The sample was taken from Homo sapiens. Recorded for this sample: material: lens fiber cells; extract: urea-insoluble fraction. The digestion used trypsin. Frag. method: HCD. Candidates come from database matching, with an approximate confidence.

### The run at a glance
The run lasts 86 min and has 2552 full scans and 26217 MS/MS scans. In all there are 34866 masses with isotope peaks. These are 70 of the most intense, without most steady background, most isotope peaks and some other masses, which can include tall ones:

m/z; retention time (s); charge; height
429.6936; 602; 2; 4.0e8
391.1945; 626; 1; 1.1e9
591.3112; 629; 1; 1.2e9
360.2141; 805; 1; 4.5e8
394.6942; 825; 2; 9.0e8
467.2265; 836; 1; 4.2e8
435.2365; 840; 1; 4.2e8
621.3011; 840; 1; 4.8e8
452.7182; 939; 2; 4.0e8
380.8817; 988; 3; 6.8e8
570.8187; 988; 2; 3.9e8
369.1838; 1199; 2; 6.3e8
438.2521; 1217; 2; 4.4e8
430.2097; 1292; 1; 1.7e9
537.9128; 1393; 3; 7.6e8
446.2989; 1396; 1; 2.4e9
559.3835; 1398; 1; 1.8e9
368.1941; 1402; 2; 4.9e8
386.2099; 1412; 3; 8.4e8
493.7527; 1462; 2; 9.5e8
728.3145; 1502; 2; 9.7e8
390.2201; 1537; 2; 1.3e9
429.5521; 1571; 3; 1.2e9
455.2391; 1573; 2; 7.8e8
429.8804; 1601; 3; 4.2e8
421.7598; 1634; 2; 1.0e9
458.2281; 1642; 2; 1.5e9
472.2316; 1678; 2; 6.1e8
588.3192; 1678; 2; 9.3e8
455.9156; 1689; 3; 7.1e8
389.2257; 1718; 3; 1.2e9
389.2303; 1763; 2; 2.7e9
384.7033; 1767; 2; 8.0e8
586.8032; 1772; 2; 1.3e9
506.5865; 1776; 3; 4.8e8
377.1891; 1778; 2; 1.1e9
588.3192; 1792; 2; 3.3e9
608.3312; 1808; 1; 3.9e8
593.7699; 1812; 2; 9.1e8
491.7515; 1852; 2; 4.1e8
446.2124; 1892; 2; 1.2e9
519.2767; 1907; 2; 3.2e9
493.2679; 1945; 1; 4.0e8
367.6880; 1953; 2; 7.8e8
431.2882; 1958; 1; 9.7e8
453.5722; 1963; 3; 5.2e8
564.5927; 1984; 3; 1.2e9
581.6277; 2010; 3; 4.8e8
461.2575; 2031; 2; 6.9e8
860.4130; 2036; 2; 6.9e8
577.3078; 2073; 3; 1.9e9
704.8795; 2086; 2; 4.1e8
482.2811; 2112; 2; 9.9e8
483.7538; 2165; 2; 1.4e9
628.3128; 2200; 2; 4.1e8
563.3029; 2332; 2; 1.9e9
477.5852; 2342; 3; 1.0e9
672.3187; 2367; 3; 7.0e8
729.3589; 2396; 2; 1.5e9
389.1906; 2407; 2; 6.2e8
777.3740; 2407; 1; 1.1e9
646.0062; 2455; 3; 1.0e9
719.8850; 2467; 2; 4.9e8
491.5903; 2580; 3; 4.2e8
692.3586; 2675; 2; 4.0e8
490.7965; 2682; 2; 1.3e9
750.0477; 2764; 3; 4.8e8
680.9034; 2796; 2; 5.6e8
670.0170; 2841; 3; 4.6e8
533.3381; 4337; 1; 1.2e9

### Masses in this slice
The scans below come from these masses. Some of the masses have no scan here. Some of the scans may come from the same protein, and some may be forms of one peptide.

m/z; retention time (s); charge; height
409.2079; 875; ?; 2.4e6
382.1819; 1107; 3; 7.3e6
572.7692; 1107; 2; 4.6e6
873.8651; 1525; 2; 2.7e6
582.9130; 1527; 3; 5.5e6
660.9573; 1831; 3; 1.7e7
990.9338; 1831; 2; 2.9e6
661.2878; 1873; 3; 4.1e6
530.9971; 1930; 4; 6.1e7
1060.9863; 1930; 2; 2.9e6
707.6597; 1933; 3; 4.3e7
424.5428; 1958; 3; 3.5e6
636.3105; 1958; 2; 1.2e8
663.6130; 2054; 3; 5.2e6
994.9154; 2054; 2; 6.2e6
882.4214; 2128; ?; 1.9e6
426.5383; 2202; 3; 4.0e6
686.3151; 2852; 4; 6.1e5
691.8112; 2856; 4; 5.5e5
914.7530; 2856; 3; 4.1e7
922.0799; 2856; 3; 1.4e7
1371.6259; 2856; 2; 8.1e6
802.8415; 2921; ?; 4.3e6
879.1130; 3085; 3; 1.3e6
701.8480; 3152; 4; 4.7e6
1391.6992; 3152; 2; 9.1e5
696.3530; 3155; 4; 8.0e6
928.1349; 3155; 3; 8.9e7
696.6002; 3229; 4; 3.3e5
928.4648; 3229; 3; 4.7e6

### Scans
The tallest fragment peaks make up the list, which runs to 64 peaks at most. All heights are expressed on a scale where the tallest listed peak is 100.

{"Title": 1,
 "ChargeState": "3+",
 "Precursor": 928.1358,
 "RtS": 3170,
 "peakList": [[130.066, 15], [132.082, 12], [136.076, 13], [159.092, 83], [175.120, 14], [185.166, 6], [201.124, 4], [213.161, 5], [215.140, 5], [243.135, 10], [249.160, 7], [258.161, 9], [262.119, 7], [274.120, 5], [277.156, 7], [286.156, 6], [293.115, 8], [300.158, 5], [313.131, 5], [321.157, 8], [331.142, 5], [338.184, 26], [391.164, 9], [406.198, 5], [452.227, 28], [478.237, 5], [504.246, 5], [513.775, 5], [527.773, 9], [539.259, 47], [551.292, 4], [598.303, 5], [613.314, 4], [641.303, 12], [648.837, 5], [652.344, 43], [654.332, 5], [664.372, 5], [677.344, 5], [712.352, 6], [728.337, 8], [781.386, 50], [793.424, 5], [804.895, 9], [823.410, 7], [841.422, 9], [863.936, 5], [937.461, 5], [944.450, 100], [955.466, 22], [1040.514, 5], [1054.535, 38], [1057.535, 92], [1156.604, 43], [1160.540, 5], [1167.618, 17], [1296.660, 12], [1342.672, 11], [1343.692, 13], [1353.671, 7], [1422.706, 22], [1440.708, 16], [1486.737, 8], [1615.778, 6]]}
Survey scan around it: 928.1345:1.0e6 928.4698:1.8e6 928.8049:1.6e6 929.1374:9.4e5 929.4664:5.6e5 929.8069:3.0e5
Proposed peptides:
  FNEIHSLNVLEGSWVLYELSNYR, probability 99%
Fragment matches:
imm Y: 136.076
imm W: 159.092
y1: 175.120
internal VL-CO: 185.166
internal SL: 201.124
internal VL: 213.161
internal EI-CO: 215.140
internal EI: 243.135
internal LY-CO: 249.160
internal WV-CO: 258.161
b2: 262.119
internal SW: 274.120
internal LY: 277.156
internal WV: 286.156
internal YE: 293.115
internal LEG: 300.158
internal GSW-H2O: 313.131
b5^2: 321.157
internal GSW: 331.142
y2: 338.184
b3: 391.164
internal LYE: 406.198
y3: 452.227
b8^2: 478.237
b4: 504.246
b9^2: 527.773
y4: 539.259
a5: 613.314
b5: 641.303
b11^2: 648.837
y5: 652.344
b12^2: 677.344
b13-NH3^2: 712.352
b6: 728.337
y6: 781.386
b14-H2O^2: 804.895
b7-H2O: 823.410
b7: 841.422
b8-H2O: 937.461
y7: 944.450
b8: 955.466
y8-NH3: 1040.514
b9: 1054.535
y8: 1057.535
y9: 1156.604
b10: 1167.618
b11: 1296.660
y10: 1342.672
b13-H2O: 1422.706
b13: 1440.708
y12: 1486.737
y13: 1615.778

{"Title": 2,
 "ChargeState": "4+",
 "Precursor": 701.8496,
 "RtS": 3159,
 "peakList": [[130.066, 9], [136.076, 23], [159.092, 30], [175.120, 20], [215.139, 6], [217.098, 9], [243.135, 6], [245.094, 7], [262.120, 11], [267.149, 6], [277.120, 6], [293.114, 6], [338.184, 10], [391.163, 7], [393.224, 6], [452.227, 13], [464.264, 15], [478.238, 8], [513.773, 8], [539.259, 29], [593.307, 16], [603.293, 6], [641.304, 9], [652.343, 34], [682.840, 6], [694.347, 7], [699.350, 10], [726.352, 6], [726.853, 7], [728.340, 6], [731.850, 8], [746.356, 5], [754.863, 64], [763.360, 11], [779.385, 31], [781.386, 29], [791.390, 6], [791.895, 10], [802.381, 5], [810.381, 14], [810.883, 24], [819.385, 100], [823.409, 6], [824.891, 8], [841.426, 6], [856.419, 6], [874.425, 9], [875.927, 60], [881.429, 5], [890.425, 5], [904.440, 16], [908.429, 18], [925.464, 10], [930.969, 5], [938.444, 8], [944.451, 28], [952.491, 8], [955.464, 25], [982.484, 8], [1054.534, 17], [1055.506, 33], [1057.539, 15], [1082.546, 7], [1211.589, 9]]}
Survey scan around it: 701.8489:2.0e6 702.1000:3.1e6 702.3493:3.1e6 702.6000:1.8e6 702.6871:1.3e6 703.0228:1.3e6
Proposed peptides: no confident match

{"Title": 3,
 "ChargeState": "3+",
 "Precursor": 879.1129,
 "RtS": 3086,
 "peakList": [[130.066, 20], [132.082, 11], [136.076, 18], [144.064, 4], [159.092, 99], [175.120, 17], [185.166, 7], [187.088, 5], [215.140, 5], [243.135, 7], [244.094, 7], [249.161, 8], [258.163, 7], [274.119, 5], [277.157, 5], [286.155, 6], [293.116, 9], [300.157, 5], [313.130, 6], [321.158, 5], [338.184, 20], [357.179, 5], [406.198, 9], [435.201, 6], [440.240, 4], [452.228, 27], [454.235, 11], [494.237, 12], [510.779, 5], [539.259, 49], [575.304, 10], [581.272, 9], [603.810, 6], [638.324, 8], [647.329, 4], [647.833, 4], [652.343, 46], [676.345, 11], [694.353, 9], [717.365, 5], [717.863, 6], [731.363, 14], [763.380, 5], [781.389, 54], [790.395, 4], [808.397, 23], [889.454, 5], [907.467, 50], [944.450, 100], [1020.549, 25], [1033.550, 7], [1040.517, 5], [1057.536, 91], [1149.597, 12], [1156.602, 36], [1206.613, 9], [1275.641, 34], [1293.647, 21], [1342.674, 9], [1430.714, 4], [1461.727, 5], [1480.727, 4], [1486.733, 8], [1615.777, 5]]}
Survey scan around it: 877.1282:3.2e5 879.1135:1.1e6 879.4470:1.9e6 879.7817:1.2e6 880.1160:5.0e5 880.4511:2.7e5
Against scan 1, the neutral mass is about 147.07 Da lighter. Shared peaks include that scan's y5, y6, y7, y8, y9, y10, y12 and y13. Moved by the same mass: scan 1's b3 to 244.094 (b2 here), b4 to 357.179 (b3 here), b5 to 494.237 (b4 here), b6 to 581.272 (b5 here), b7 to 694.353 (b6 here).
Proposed peptides:
  NEIHSLNVLEGSWVLYELSNYR, probability 99%
Fragment matches:
imm Y: 136.076
imm W: 159.092
y1: 175.120
internal EI-CO: 215.140
internal EI: 243.135
b2: 244.094
internal LY-CO: 249.161
internal WV-CO: 258.163
internal SW: 274.119
internal LY: 277.157
internal WV: 286.155
internal YE: 293.116
internal LEG: 300.157
y2-NH3: 321.158
y2: 338.184
b3: 357.179
internal LYE: 406.198
y3-NH3: 435.201
y3: 452.228
b8^2: 454.235
b4: 494.237
b9^2: 510.779
y4: 539.259
b10^2: 575.304
b5: 581.272
b11^2: 603.810
b12-H2O^2: 638.324
b12^2: 647.329
b12^2 M+1: 647.833
y5: 652.343
b6-H2O: 676.345
b6: 694.353
b13-H2O^2: 731.363
y6-H2O: 763.380
y6: 781.389
b7-H2O: 790.395
b7: 808.397
b8-H2O: 889.454
b8: 907.467
y7: 944.450
b9: 1020.549
y8-NH3: 1040.517
y8: 1057.536
b10: 1149.597
y9: 1156.602
b11: 1206.613
b12-H2O: 1275.641
b12: 1293.647
y10: 1342.674
b13-H2O: 1461.727
y12: 1486.733
y13: 1615.777

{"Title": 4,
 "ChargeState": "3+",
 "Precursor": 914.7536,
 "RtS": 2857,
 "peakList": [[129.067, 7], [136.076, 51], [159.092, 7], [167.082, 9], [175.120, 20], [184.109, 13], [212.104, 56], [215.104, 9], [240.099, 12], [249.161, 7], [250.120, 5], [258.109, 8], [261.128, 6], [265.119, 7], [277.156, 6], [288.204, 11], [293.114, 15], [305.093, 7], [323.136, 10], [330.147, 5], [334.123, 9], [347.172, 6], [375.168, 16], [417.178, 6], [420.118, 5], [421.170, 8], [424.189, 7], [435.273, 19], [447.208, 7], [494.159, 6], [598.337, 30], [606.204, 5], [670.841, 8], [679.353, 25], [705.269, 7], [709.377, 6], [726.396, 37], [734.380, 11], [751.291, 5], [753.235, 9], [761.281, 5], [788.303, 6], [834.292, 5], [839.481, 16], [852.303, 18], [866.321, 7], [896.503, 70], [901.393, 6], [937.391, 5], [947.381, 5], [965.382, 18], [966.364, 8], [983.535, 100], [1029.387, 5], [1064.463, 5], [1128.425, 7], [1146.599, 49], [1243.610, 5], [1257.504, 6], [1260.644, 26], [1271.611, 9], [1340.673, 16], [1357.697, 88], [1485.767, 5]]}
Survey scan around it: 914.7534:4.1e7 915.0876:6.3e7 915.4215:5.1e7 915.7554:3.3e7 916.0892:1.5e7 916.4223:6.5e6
Proposed peptides:
  VDSGC[Carbamidomethyl]WM[Oxidation]LYEQPNYSGLQYFLR, probability 99%
Fragment matches:
imm Y: 136.076
imm W: 159.092
y1: 175.120
internal PN-CO: 184.109
internal PN: 212.104
b2: 215.104
internal EQ-H2O: 240.099
internal LY-CO: 249.161
internal EQ: 258.109
internal M[Oxidation]L: 261.128
internal YE-CO: 265.119
internal LY: 277.156
y2: 288.204
internal YE: 293.114
internal SGC[Carbamidomethyl]: 305.093
internal WM[Oxidation]: 334.123
internal PNY: 375.168
internal DSGC[Carbamidomethyl]: 420.118
internal YEQ: 421.170
internal M[Oxidation]LY: 424.189
y3: 435.273
internal WM[Oxidation]L: 447.208
internal C[Carbamidomethyl]WM[Oxidation]: 494.159
y4: 598.337
y11-NH3^2: 670.841
y11^2: 679.353
b6: 705.269
y5: 726.396
y12-H2O^2: 734.380
b7-CH4SO: 788.303
b7-H2O: 834.292
y6: 839.481
b7: 852.303
y7: 896.503
b8-CH4SO: 901.393
a8: 937.391
b8-H2O: 947.381
b8: 965.382
y8: 983.535
b9-CH4SO: 1064.463
y9: 1146.599
y10-NH3: 1243.610
b10: 1257.504
y10: 1260.644
y11-NH3: 1340.673
y11: 1357.697
y12: 1485.767

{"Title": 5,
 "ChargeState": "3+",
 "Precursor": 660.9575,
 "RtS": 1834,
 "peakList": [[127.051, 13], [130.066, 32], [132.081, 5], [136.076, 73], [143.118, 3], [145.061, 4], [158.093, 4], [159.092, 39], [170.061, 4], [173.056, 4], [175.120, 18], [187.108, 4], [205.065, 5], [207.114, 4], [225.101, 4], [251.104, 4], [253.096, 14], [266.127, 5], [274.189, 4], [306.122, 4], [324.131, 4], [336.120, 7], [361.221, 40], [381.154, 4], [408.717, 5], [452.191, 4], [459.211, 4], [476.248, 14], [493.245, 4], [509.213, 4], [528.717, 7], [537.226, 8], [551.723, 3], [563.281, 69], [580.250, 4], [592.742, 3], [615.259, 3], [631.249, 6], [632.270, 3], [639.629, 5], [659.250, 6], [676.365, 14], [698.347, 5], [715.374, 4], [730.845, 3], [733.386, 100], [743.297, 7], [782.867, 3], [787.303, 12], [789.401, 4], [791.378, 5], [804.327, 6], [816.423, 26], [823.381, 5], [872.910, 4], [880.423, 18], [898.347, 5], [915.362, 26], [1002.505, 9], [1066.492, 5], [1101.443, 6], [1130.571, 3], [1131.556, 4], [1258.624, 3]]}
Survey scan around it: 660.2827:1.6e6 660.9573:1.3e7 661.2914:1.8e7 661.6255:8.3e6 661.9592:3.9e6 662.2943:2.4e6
Proposed peptides:
  GDYADHQQWM[Oxidation]GLSDSVR, probability 99%
Fragment matches:
imm Y: 136.076
a2: 145.061
y1-NH3: 158.093
imm W: 159.092
b2: 173.056
y1: 175.120
internal SV: 187.108
internal M[Oxidation]G: 205.065
internal DH-CO: 225.101
internal DH: 253.096
internal HQ: 266.127
y2: 274.189
internal ADH: 324.131
b3: 336.120
y3: 361.221
internal DHQ: 381.154
internal ADHQ: 452.191
y4: 476.248
internal DHQQ: 509.213
y5: 563.281
a6: 631.249
prec-CH4SO^3: 639.629
b6: 659.250
y6: 676.365
y7-H2O: 715.374
y7: 733.386
b7: 787.303
y14-CH4SO^2: 791.378
y8-CH4SO: 816.423
y14^2: 823.381
y8: 880.423
b8: 915.362
y9-CH4SO: 1002.505
b9: 1101.443
y11-CH4SO: 1258.624

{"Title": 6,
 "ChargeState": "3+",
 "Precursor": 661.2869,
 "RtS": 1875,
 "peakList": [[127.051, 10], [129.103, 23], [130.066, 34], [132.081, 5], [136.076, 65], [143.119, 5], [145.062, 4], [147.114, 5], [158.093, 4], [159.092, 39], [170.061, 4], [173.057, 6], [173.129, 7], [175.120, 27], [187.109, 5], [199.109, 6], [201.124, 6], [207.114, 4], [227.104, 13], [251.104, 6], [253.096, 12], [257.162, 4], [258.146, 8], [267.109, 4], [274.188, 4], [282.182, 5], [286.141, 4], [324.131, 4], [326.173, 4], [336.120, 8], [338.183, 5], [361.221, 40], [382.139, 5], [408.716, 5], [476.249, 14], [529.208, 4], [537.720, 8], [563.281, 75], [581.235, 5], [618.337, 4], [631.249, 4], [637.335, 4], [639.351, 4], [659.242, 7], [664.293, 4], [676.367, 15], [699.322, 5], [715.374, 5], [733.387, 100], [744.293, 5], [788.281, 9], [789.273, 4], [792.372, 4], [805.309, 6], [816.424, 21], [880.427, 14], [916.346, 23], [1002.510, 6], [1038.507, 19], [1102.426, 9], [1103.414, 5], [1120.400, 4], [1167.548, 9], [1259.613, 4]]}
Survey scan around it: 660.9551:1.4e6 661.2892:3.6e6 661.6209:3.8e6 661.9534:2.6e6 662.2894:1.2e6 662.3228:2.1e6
Against scan 5, this peptide measures about 0.99 Da heavier. Shared peaks include scan 5's y1, y2, y3, y4, y5, y6, y7 and y8. Shifted by that mass: scan 5's b7 to 788.281, b8 to 916.346, b9 to 1102.426.
Proposed peptides:
  GDYADHQ[Deamidated]QWM[Oxidation]GLSDSVR, probability 85%
  GDYADHQQ[Deamidated]WM[Oxidation]GLSDSVR, probability 10%
Fragment matches, taking the likeliest candidate:
imm Y: 136.076
a2: 145.062
y1-NH3: 158.093
imm W: 159.092
b2: 173.057
internal LS-CO: 173.129
y1: 175.120
internal SV: 187.109
internal LS: 201.124
internal DH: 253.096
y2-NH3: 257.162
internal GLS: 258.146
internal HQ[Deamidated]: 267.109
y2: 274.188
internal ADH: 324.131
b3: 336.120
y3: 361.221
internal DHQ[Deamidated]: 382.139
y4: 476.249
y5: 563.281
a6: 631.249
b6: 659.242
y6: 676.367
y7-H2O: 715.374
y7: 733.387
b7: 788.281
y8-CH4SO: 816.424
y8: 880.427
b8: 916.346
y9-CH4SO: 1002.510
b9: 1102.426
y11-CH4SO: 1259.613

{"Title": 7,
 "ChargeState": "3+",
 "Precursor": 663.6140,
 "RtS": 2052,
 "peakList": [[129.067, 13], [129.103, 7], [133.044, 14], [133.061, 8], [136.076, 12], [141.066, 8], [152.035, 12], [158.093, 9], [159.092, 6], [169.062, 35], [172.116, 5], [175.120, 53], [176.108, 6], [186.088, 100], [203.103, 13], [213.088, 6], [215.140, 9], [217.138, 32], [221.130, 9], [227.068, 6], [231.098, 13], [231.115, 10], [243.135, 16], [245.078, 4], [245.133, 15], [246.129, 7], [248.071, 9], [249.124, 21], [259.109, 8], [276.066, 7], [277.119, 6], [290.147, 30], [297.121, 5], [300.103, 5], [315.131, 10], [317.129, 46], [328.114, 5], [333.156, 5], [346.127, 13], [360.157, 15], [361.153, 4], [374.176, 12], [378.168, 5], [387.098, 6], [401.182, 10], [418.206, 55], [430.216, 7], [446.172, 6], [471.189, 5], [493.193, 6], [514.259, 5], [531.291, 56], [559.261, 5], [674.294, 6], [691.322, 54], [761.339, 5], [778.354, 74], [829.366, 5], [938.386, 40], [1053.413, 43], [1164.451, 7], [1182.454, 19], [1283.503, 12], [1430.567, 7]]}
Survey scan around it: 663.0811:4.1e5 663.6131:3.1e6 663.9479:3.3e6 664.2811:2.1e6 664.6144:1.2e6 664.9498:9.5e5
Proposed peptides:
  GQMIEFTEDC[Carbamidomethyl]SC[Carbamidomethyl]LQDR, probability 99%
Fragment matches:
imm C(cam): 133.044
a2: 158.093
b2-NH3: 169.062
y1: 175.120
b2: 186.088
internal TE-CO: 203.103
internal TE-H2O: 213.088
internal IE-CO: 215.140
internal MI-CO: 217.138
internal FT-CO: 221.130
internal ED-H2O: 227.068
internal TE: 231.098
internal FT-H2O: 231.115
internal IE: 243.135
internal ED: 245.078
internal MI: 245.133
internal C[Carbamidomethyl]S: 248.071
internal FT: 249.124
internal EF-H2O: 259.109
internal DC[Carbamidomethyl]: 276.066
internal EF: 277.119
y2: 290.147
b3-NH3: 300.103
b3: 317.129
internal TED-H2O: 328.114
internal TED: 346.127
internal EFT-H2O: 360.157
internal SC[Carbamidomethyl]L: 361.153
internal MIE: 374.176
internal EFT: 378.168
y3-NH3: 401.182
y3: 418.206
b4: 430.216
internal FTED: 493.193
y4-NH3: 514.259
y4: 531.291
b5: 559.261
y5-NH3: 674.294
y5: 691.322
y6: 778.354
y7: 938.386
y8: 1053.413
y9-H2O: 1164.451
y9: 1182.454
y10: 1283.503
y11: 1430.567

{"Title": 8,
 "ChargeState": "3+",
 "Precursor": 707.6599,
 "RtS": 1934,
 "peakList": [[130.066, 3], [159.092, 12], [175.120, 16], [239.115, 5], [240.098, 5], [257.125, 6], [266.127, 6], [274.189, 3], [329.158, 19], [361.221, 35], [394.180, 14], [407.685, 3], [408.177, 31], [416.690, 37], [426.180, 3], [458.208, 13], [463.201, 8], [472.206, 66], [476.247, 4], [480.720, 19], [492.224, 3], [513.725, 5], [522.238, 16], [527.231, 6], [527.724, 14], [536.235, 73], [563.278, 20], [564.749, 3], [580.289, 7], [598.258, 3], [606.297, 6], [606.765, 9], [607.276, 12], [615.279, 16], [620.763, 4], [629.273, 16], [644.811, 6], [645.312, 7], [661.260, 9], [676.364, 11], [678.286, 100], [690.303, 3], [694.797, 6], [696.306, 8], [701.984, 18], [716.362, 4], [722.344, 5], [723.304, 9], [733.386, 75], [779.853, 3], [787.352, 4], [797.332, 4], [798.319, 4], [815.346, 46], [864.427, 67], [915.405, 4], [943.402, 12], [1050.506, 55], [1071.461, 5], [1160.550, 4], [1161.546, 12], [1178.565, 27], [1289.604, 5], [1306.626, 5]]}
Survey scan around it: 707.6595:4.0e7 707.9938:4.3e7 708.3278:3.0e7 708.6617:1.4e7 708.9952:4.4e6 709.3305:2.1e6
Against scan 5, the neutral mass is about 140.11 Da heavier. Shared peaks include that scan's y1, y2, y3, y4, y5, y6 and y7.
Proposed peptides:
  RGDYADHQQWMGLSDSVR, probability 99%
Fragment matches:
imm W: 159.092
y1: 175.120
internal QQ: 257.125
internal HQ: 266.127
y2: 274.189
b3: 329.158
y3: 361.221
b7^2: 408.177
b8-H2O^2: 463.201
b8^2: 472.206
y4: 476.247
b4: 492.224
b9-H2O^2: 527.231
b9-NH3^2: 527.724
b9^2: 536.235
y5: 563.278
b10-NH3^2: 620.763
b10^2: 629.273
y11-H2O^2: 644.811
y11-H2O^2 M+1: 645.312
b6-NH3: 661.260
y6: 676.364
b6: 678.286
b11^2: 694.797
prec-NH3^3: 701.984
y7-NH3: 716.362
y12^2: 722.344
b12^2: 723.304
y7: 733.386
b13^2: 779.853
a7: 787.352
b7-H2O: 797.332
b7-NH3: 798.319
b7: 815.346
y8: 864.427
a8: 915.405
b8: 943.402
y9: 1050.506
b9: 1071.461
y10-H2O: 1160.550
y10-NH3: 1161.546
y10: 1178.565
y11-NH3: 1289.604
y11: 1306.626

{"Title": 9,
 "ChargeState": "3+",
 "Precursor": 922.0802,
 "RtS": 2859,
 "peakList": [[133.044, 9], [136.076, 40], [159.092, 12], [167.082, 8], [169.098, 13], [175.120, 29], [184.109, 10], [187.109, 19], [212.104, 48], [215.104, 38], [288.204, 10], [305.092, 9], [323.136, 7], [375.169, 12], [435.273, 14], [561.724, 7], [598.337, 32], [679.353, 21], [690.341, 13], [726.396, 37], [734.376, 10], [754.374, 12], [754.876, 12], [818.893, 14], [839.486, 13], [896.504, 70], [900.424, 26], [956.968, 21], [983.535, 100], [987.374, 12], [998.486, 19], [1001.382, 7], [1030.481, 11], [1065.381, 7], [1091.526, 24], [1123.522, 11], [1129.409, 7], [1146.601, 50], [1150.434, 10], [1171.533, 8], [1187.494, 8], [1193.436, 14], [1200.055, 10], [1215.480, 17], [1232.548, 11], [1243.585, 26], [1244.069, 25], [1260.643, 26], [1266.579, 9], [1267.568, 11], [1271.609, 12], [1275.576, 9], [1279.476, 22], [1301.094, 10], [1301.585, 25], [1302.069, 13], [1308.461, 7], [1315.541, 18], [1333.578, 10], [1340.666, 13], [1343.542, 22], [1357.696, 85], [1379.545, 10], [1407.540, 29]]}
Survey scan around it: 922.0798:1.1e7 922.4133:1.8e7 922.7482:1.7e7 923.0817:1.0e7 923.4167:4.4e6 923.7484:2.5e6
Relative to scan 4, this peptide measures about 21.98 Da heavier. Shared peaks include scan 4's y5, y6, y7, y8, y9, y10, y11 and y11^2. Moved by the same mass: that scan's b10 to 1279.476.
Proposed peptides:
  VDSGC[Carbamidomethyl]WM[Oxidation]LYEQPNYSGLQYFLR, carrying a sodium ion in place of a proton (+21.982 Da) at an undetermined site, probability 85%
Fragment matches:
imm C(cam): 133.044
imm Y: 136.076
imm W: 159.092
y1: 175.120
internal PN-CO: 184.109
a2: 187.109
internal PN: 212.104
b2: 215.104
y2: 288.204
internal SGC[Carbamidomethyl]: 305.092
internal PNY: 375.169
y3: 435.273
y4: 598.337
y11^2: 679.353
y5: 726.396
y12-H2O^2: 734.376
y13^2: 818.893
y6: 839.486
y7: 896.504
y14^2: 900.424
y15^2: 956.968
y8: 983.535
y16-CH4SO^2: 998.486
y16^2: 1030.481
y17-CH4SO^2: 1091.526
y17^2: 1123.522
y9: 1146.601
b10-CH4SO: 1215.480
y10: 1260.643
y20^2: 1275.576
b10: 1279.476
y11-NH3: 1340.666
b11-CH4SO: 1343.542
y11: 1357.696
a11: 1379.545
b11: 1407.540

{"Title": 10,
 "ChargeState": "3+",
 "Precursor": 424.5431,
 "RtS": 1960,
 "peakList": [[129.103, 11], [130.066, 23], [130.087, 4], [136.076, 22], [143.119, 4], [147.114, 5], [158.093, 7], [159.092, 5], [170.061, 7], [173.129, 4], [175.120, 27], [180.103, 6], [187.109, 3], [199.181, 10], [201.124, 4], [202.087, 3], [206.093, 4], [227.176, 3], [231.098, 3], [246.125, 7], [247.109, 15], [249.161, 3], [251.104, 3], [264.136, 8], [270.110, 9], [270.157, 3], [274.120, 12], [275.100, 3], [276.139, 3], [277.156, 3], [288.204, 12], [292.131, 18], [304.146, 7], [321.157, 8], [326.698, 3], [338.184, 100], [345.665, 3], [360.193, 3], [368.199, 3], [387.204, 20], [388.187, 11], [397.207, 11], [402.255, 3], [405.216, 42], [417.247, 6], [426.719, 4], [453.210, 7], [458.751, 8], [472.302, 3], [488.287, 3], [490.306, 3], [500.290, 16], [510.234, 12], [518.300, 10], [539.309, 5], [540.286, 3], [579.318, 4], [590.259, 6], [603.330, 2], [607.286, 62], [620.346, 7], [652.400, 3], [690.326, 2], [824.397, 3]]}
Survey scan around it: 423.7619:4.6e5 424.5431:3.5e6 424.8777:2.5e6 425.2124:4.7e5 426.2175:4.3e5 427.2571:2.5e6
Proposed peptides:
  QYLLM[Oxidation]PGDYR, probability 99%
Fragment matches:
imm Y: 136.076
y1-NH3: 158.093
y1: 175.120
internal LL-CO: 199.181
internal LL: 227.176
y4-NH3^2: 247.109
internal YL-CO: 249.161
a2: 264.136
internal PGD: 270.110
b2-H2O: 274.120
internal YL: 277.156
b2: 292.131
y5^2: 304.146
y2-NH3: 321.157
y2: 338.184
b3-H2O: 387.204
b3-NH3: 388.187
b3: 405.216
y3: 453.210
a4: 490.306
b4-H2O: 500.290
y4: 510.234
b4: 518.300
y5-NH3: 590.259
y5: 607.286
y6-CH4SO: 690.326

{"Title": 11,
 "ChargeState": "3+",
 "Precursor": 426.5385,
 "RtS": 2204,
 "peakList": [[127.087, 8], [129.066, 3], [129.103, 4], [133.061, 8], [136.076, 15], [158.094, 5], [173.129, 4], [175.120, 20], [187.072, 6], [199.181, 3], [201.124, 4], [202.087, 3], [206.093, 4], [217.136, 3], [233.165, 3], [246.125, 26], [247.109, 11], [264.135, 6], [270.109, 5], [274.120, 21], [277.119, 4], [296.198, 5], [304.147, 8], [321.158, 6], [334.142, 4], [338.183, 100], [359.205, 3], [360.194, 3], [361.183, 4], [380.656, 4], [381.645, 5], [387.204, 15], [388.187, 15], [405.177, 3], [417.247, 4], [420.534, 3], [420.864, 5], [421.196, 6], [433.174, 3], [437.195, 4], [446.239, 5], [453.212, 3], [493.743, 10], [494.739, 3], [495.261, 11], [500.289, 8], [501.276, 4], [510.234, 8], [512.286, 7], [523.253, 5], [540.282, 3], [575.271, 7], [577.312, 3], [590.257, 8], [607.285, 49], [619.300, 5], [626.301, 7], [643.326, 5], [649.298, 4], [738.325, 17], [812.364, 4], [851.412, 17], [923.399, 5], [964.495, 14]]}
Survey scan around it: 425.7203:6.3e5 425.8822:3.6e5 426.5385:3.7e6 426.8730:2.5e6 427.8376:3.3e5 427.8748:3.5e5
Proposed peptides: unidentified

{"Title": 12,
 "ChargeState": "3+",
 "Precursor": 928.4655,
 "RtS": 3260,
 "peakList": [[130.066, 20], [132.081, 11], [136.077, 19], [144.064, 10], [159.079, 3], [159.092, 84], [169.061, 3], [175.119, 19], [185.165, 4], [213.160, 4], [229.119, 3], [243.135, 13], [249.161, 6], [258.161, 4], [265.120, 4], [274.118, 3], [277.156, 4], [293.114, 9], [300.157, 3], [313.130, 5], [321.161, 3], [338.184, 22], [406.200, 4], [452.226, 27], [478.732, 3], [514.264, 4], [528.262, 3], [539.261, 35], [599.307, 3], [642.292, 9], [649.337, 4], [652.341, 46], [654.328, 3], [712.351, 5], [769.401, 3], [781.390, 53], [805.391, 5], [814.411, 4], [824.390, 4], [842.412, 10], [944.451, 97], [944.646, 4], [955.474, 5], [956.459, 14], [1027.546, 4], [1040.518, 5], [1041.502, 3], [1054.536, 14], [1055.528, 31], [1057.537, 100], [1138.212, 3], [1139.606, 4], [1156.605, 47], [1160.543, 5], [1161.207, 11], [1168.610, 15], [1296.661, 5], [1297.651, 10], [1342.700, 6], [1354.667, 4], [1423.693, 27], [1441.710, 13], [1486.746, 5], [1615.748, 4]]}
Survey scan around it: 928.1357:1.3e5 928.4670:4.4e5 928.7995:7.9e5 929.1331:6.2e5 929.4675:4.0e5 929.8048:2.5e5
Compared with scan 1, the neutral mass is about 0.99 Da heavier. Recurring here: that scan's y4, y5, y6, y7, y8, y9, y10 and y12. Shifted by that mass, divided by the ion's charge: scan 1's b5 to 642.292, b7 to 842.412, b8 to 956.459, b8^2 to 478.732, b9 to 1055.528.
Proposed peptides:
  FN[Deamidated]EIHSLNVLEGSWVLYELSNYR, probability 95%
Fragment matches:
imm Y: 136.077
imm W: 159.092
y1: 175.119
internal VL-CO: 185.165
internal VL: 213.160
internal EI: 243.135
internal LY-CO: 249.161
internal YE-CO: 265.120
internal SW: 274.118
internal LY: 277.156
internal YE: 293.114
internal LEG: 300.157
b5-NH3^2: 313.130
y2-NH3: 321.161
y2: 338.184
internal LYE: 406.200
y3: 452.226
b8^2: 478.732
b9^2: 528.262
y4: 539.261
b5: 642.292
b11^2: 649.337
y5: 652.341
b13-H2O^2: 712.351
y6: 781.390
b14-H2O^2: 805.391
b14^2: 814.411
b7-H2O: 824.390
b7: 842.412
y7: 944.451
b8: 956.459
y8-NH3: 1040.518
b9: 1055.528
y8: 1057.537
y9: 1156.605
b10: 1168.610
b11: 1297.651
y10: 1342.700
b12: 1354.667
b13-H2O: 1423.693
b13: 1441.710
y12: 1486.746

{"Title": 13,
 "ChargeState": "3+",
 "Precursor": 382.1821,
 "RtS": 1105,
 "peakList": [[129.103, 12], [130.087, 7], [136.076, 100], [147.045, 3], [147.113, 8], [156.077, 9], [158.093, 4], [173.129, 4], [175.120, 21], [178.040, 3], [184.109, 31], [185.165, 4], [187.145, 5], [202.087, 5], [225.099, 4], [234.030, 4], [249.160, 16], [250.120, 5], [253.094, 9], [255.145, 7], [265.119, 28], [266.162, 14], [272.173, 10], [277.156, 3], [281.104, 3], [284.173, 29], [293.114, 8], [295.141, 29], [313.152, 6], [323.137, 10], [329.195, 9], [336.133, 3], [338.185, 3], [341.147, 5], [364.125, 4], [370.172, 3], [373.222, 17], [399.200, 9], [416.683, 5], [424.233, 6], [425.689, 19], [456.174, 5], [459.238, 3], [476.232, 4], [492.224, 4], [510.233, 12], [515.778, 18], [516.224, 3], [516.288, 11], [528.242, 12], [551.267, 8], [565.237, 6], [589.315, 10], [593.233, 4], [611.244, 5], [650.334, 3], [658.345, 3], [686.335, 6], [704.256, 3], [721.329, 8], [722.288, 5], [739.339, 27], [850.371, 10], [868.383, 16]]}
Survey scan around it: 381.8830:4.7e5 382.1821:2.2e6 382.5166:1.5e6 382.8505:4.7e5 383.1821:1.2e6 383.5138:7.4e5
Proposed peptides:
  LYER[Deamidated]EDYR, probability 85%
Fragment matches:
imm Y: 136.076
y1-NH3: 158.093
y1: 175.120
a2: 249.160
b2: 277.156
y2: 338.185
y5^2: 370.172
y6-H2O^2: 425.689
y7^2: 516.224
y5-H2O: 721.329
y5: 739.339
y6-H2O: 850.371
y6: 868.383

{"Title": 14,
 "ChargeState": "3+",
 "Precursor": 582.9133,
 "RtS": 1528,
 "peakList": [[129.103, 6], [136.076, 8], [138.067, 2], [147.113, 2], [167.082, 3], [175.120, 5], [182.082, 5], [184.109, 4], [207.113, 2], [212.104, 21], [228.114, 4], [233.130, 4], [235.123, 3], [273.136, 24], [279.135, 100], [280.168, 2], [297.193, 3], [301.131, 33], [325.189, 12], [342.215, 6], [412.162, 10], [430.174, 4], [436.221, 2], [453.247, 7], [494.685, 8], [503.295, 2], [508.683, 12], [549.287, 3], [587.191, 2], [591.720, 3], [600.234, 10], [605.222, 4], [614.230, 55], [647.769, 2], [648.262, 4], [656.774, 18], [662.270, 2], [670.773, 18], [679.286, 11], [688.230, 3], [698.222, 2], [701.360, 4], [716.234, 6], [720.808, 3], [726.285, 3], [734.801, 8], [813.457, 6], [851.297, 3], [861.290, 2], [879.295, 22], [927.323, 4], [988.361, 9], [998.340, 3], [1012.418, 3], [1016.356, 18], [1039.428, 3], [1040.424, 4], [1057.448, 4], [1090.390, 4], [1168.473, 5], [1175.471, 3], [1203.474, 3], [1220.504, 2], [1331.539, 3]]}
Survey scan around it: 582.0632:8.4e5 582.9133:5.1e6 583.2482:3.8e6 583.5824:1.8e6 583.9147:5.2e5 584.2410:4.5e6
Proposed peptides:
  HYEC[Carbamidomethyl]SSDHPNLQPY, probability 99%
Fragment matches:
imm Y: 136.076
y1: 182.082
internal PN-CO: 184.109
internal PN: 212.104
a2: 273.136
y2: 279.135
b2: 301.131
internal PNL: 325.189
b3-H2O: 412.162
b3: 430.174
internal PNLQ: 453.247
b8^2: 508.683
b10-H2O^2: 605.222
b10^2: 614.230
b11^2: 670.773
b12-NH3^2: 726.285
b12^2: 734.801
a7: 851.297
b7-H2O: 861.290
b7: 879.295
a8: 988.361
b8-H2O: 998.340
b8: 1016.356

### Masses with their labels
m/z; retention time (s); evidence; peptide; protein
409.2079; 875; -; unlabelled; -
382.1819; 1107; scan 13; LYER[Deamidated]EDYR; CRYGD
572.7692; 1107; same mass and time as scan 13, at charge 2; LYER[Deamidated]EDYR; CRYGD
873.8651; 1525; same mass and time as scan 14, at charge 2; HYEC[Carbamidomethyl]SSDHPNLQPY; CRYGD
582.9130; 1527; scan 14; HYEC[Carbamidomethyl]SSDHPNLQPY; CRYGD
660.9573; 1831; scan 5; GDYADHQQWM[Oxidation]GLSDSVR; CRYGD
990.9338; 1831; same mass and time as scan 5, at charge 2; GDYADHQQWM[Oxidation]GLSDSVR; CRYGD
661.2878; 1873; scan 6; GDYADHQ[Deamidated]QWM[Oxidation]GLSDSVR (site uncertain); CRYGD
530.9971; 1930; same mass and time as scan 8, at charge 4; RGDYADHQQWMGLSDSVR; CRYGD
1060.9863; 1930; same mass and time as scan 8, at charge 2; RGDYADHQQWMGLSDSVR; CRYGD
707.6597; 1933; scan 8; RGDYADHQQWMGLSDSVR; CRYGD
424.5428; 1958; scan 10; QYLLM[Oxidation]PGDYR; CRYGD
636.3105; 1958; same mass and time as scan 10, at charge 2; QYLLM[Oxidation]PGDYR; CRYGD
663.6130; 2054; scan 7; GQMIEFTEDC[Carbamidomethyl]SC[Carbamidomethyl]LQDR; CRYGD
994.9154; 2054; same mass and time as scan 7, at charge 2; GQMIEFTEDC[Carbamidomethyl]SC[Carbamidomethyl]LQDR; CRYGD
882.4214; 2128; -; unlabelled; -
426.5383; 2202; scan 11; unlabelled; -
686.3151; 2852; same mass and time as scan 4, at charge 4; VDSGC[Carbamidomethyl]WM[Oxidation]LYEQPNYSGLQYFLR; CRYGD
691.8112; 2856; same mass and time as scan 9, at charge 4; VDSGC[Carbamidomethyl]WM[Oxidation]LYEQPNYSGLQYFLR + a sodium ion in place of a proton (+21.982 Da) (site open); CRYGD
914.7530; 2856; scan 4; VDSGC[Carbamidomethyl]WM[Oxidation]LYEQPNYSGLQYFLR; CRYGD
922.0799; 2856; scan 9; VDSGC[Carbamidomethyl]WM[Oxidation]LYEQPNYSGLQYFLR with a sodium ion in place of a proton (+21.982 Da) (unlocalised); CRYGD
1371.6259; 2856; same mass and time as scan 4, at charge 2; VDSGC[Carbamidomethyl]WM[Oxidation]LYEQPNYSGLQYFLR; CRYGD
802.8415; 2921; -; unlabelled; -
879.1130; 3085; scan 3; NEIHSLNVLEGSWVLYELSNYR; CRYGD
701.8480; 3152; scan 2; unlabelled; -
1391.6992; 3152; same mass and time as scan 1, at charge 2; FNEIHSLNVLEGSWVLYELSNYR; CRYGD
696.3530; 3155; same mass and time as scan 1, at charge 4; FNEIHSLNVLEGSWVLYELSNYR; CRYGD
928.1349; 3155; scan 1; FNEIHSLNVLEGSWVLYELSNYR; CRYGD
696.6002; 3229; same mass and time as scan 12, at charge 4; FN[Deamidated]EIHSLNVLEGSWVLYELSNYR; CRYGD
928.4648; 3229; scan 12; FN[Deamidated]EIHSLNVLEGSWVLYELSNYR; CRYGD

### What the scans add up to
- Scans 1, 3, 4, 5, 6, 7, 8, 9, 10, 12, 13 and 14: 9 peptides of Gamma-crystallin D (CRYGD, P07320). These scans cover residues 16-29, 38-77, 92-115, 118-140 and 143-152 of its 174 residues.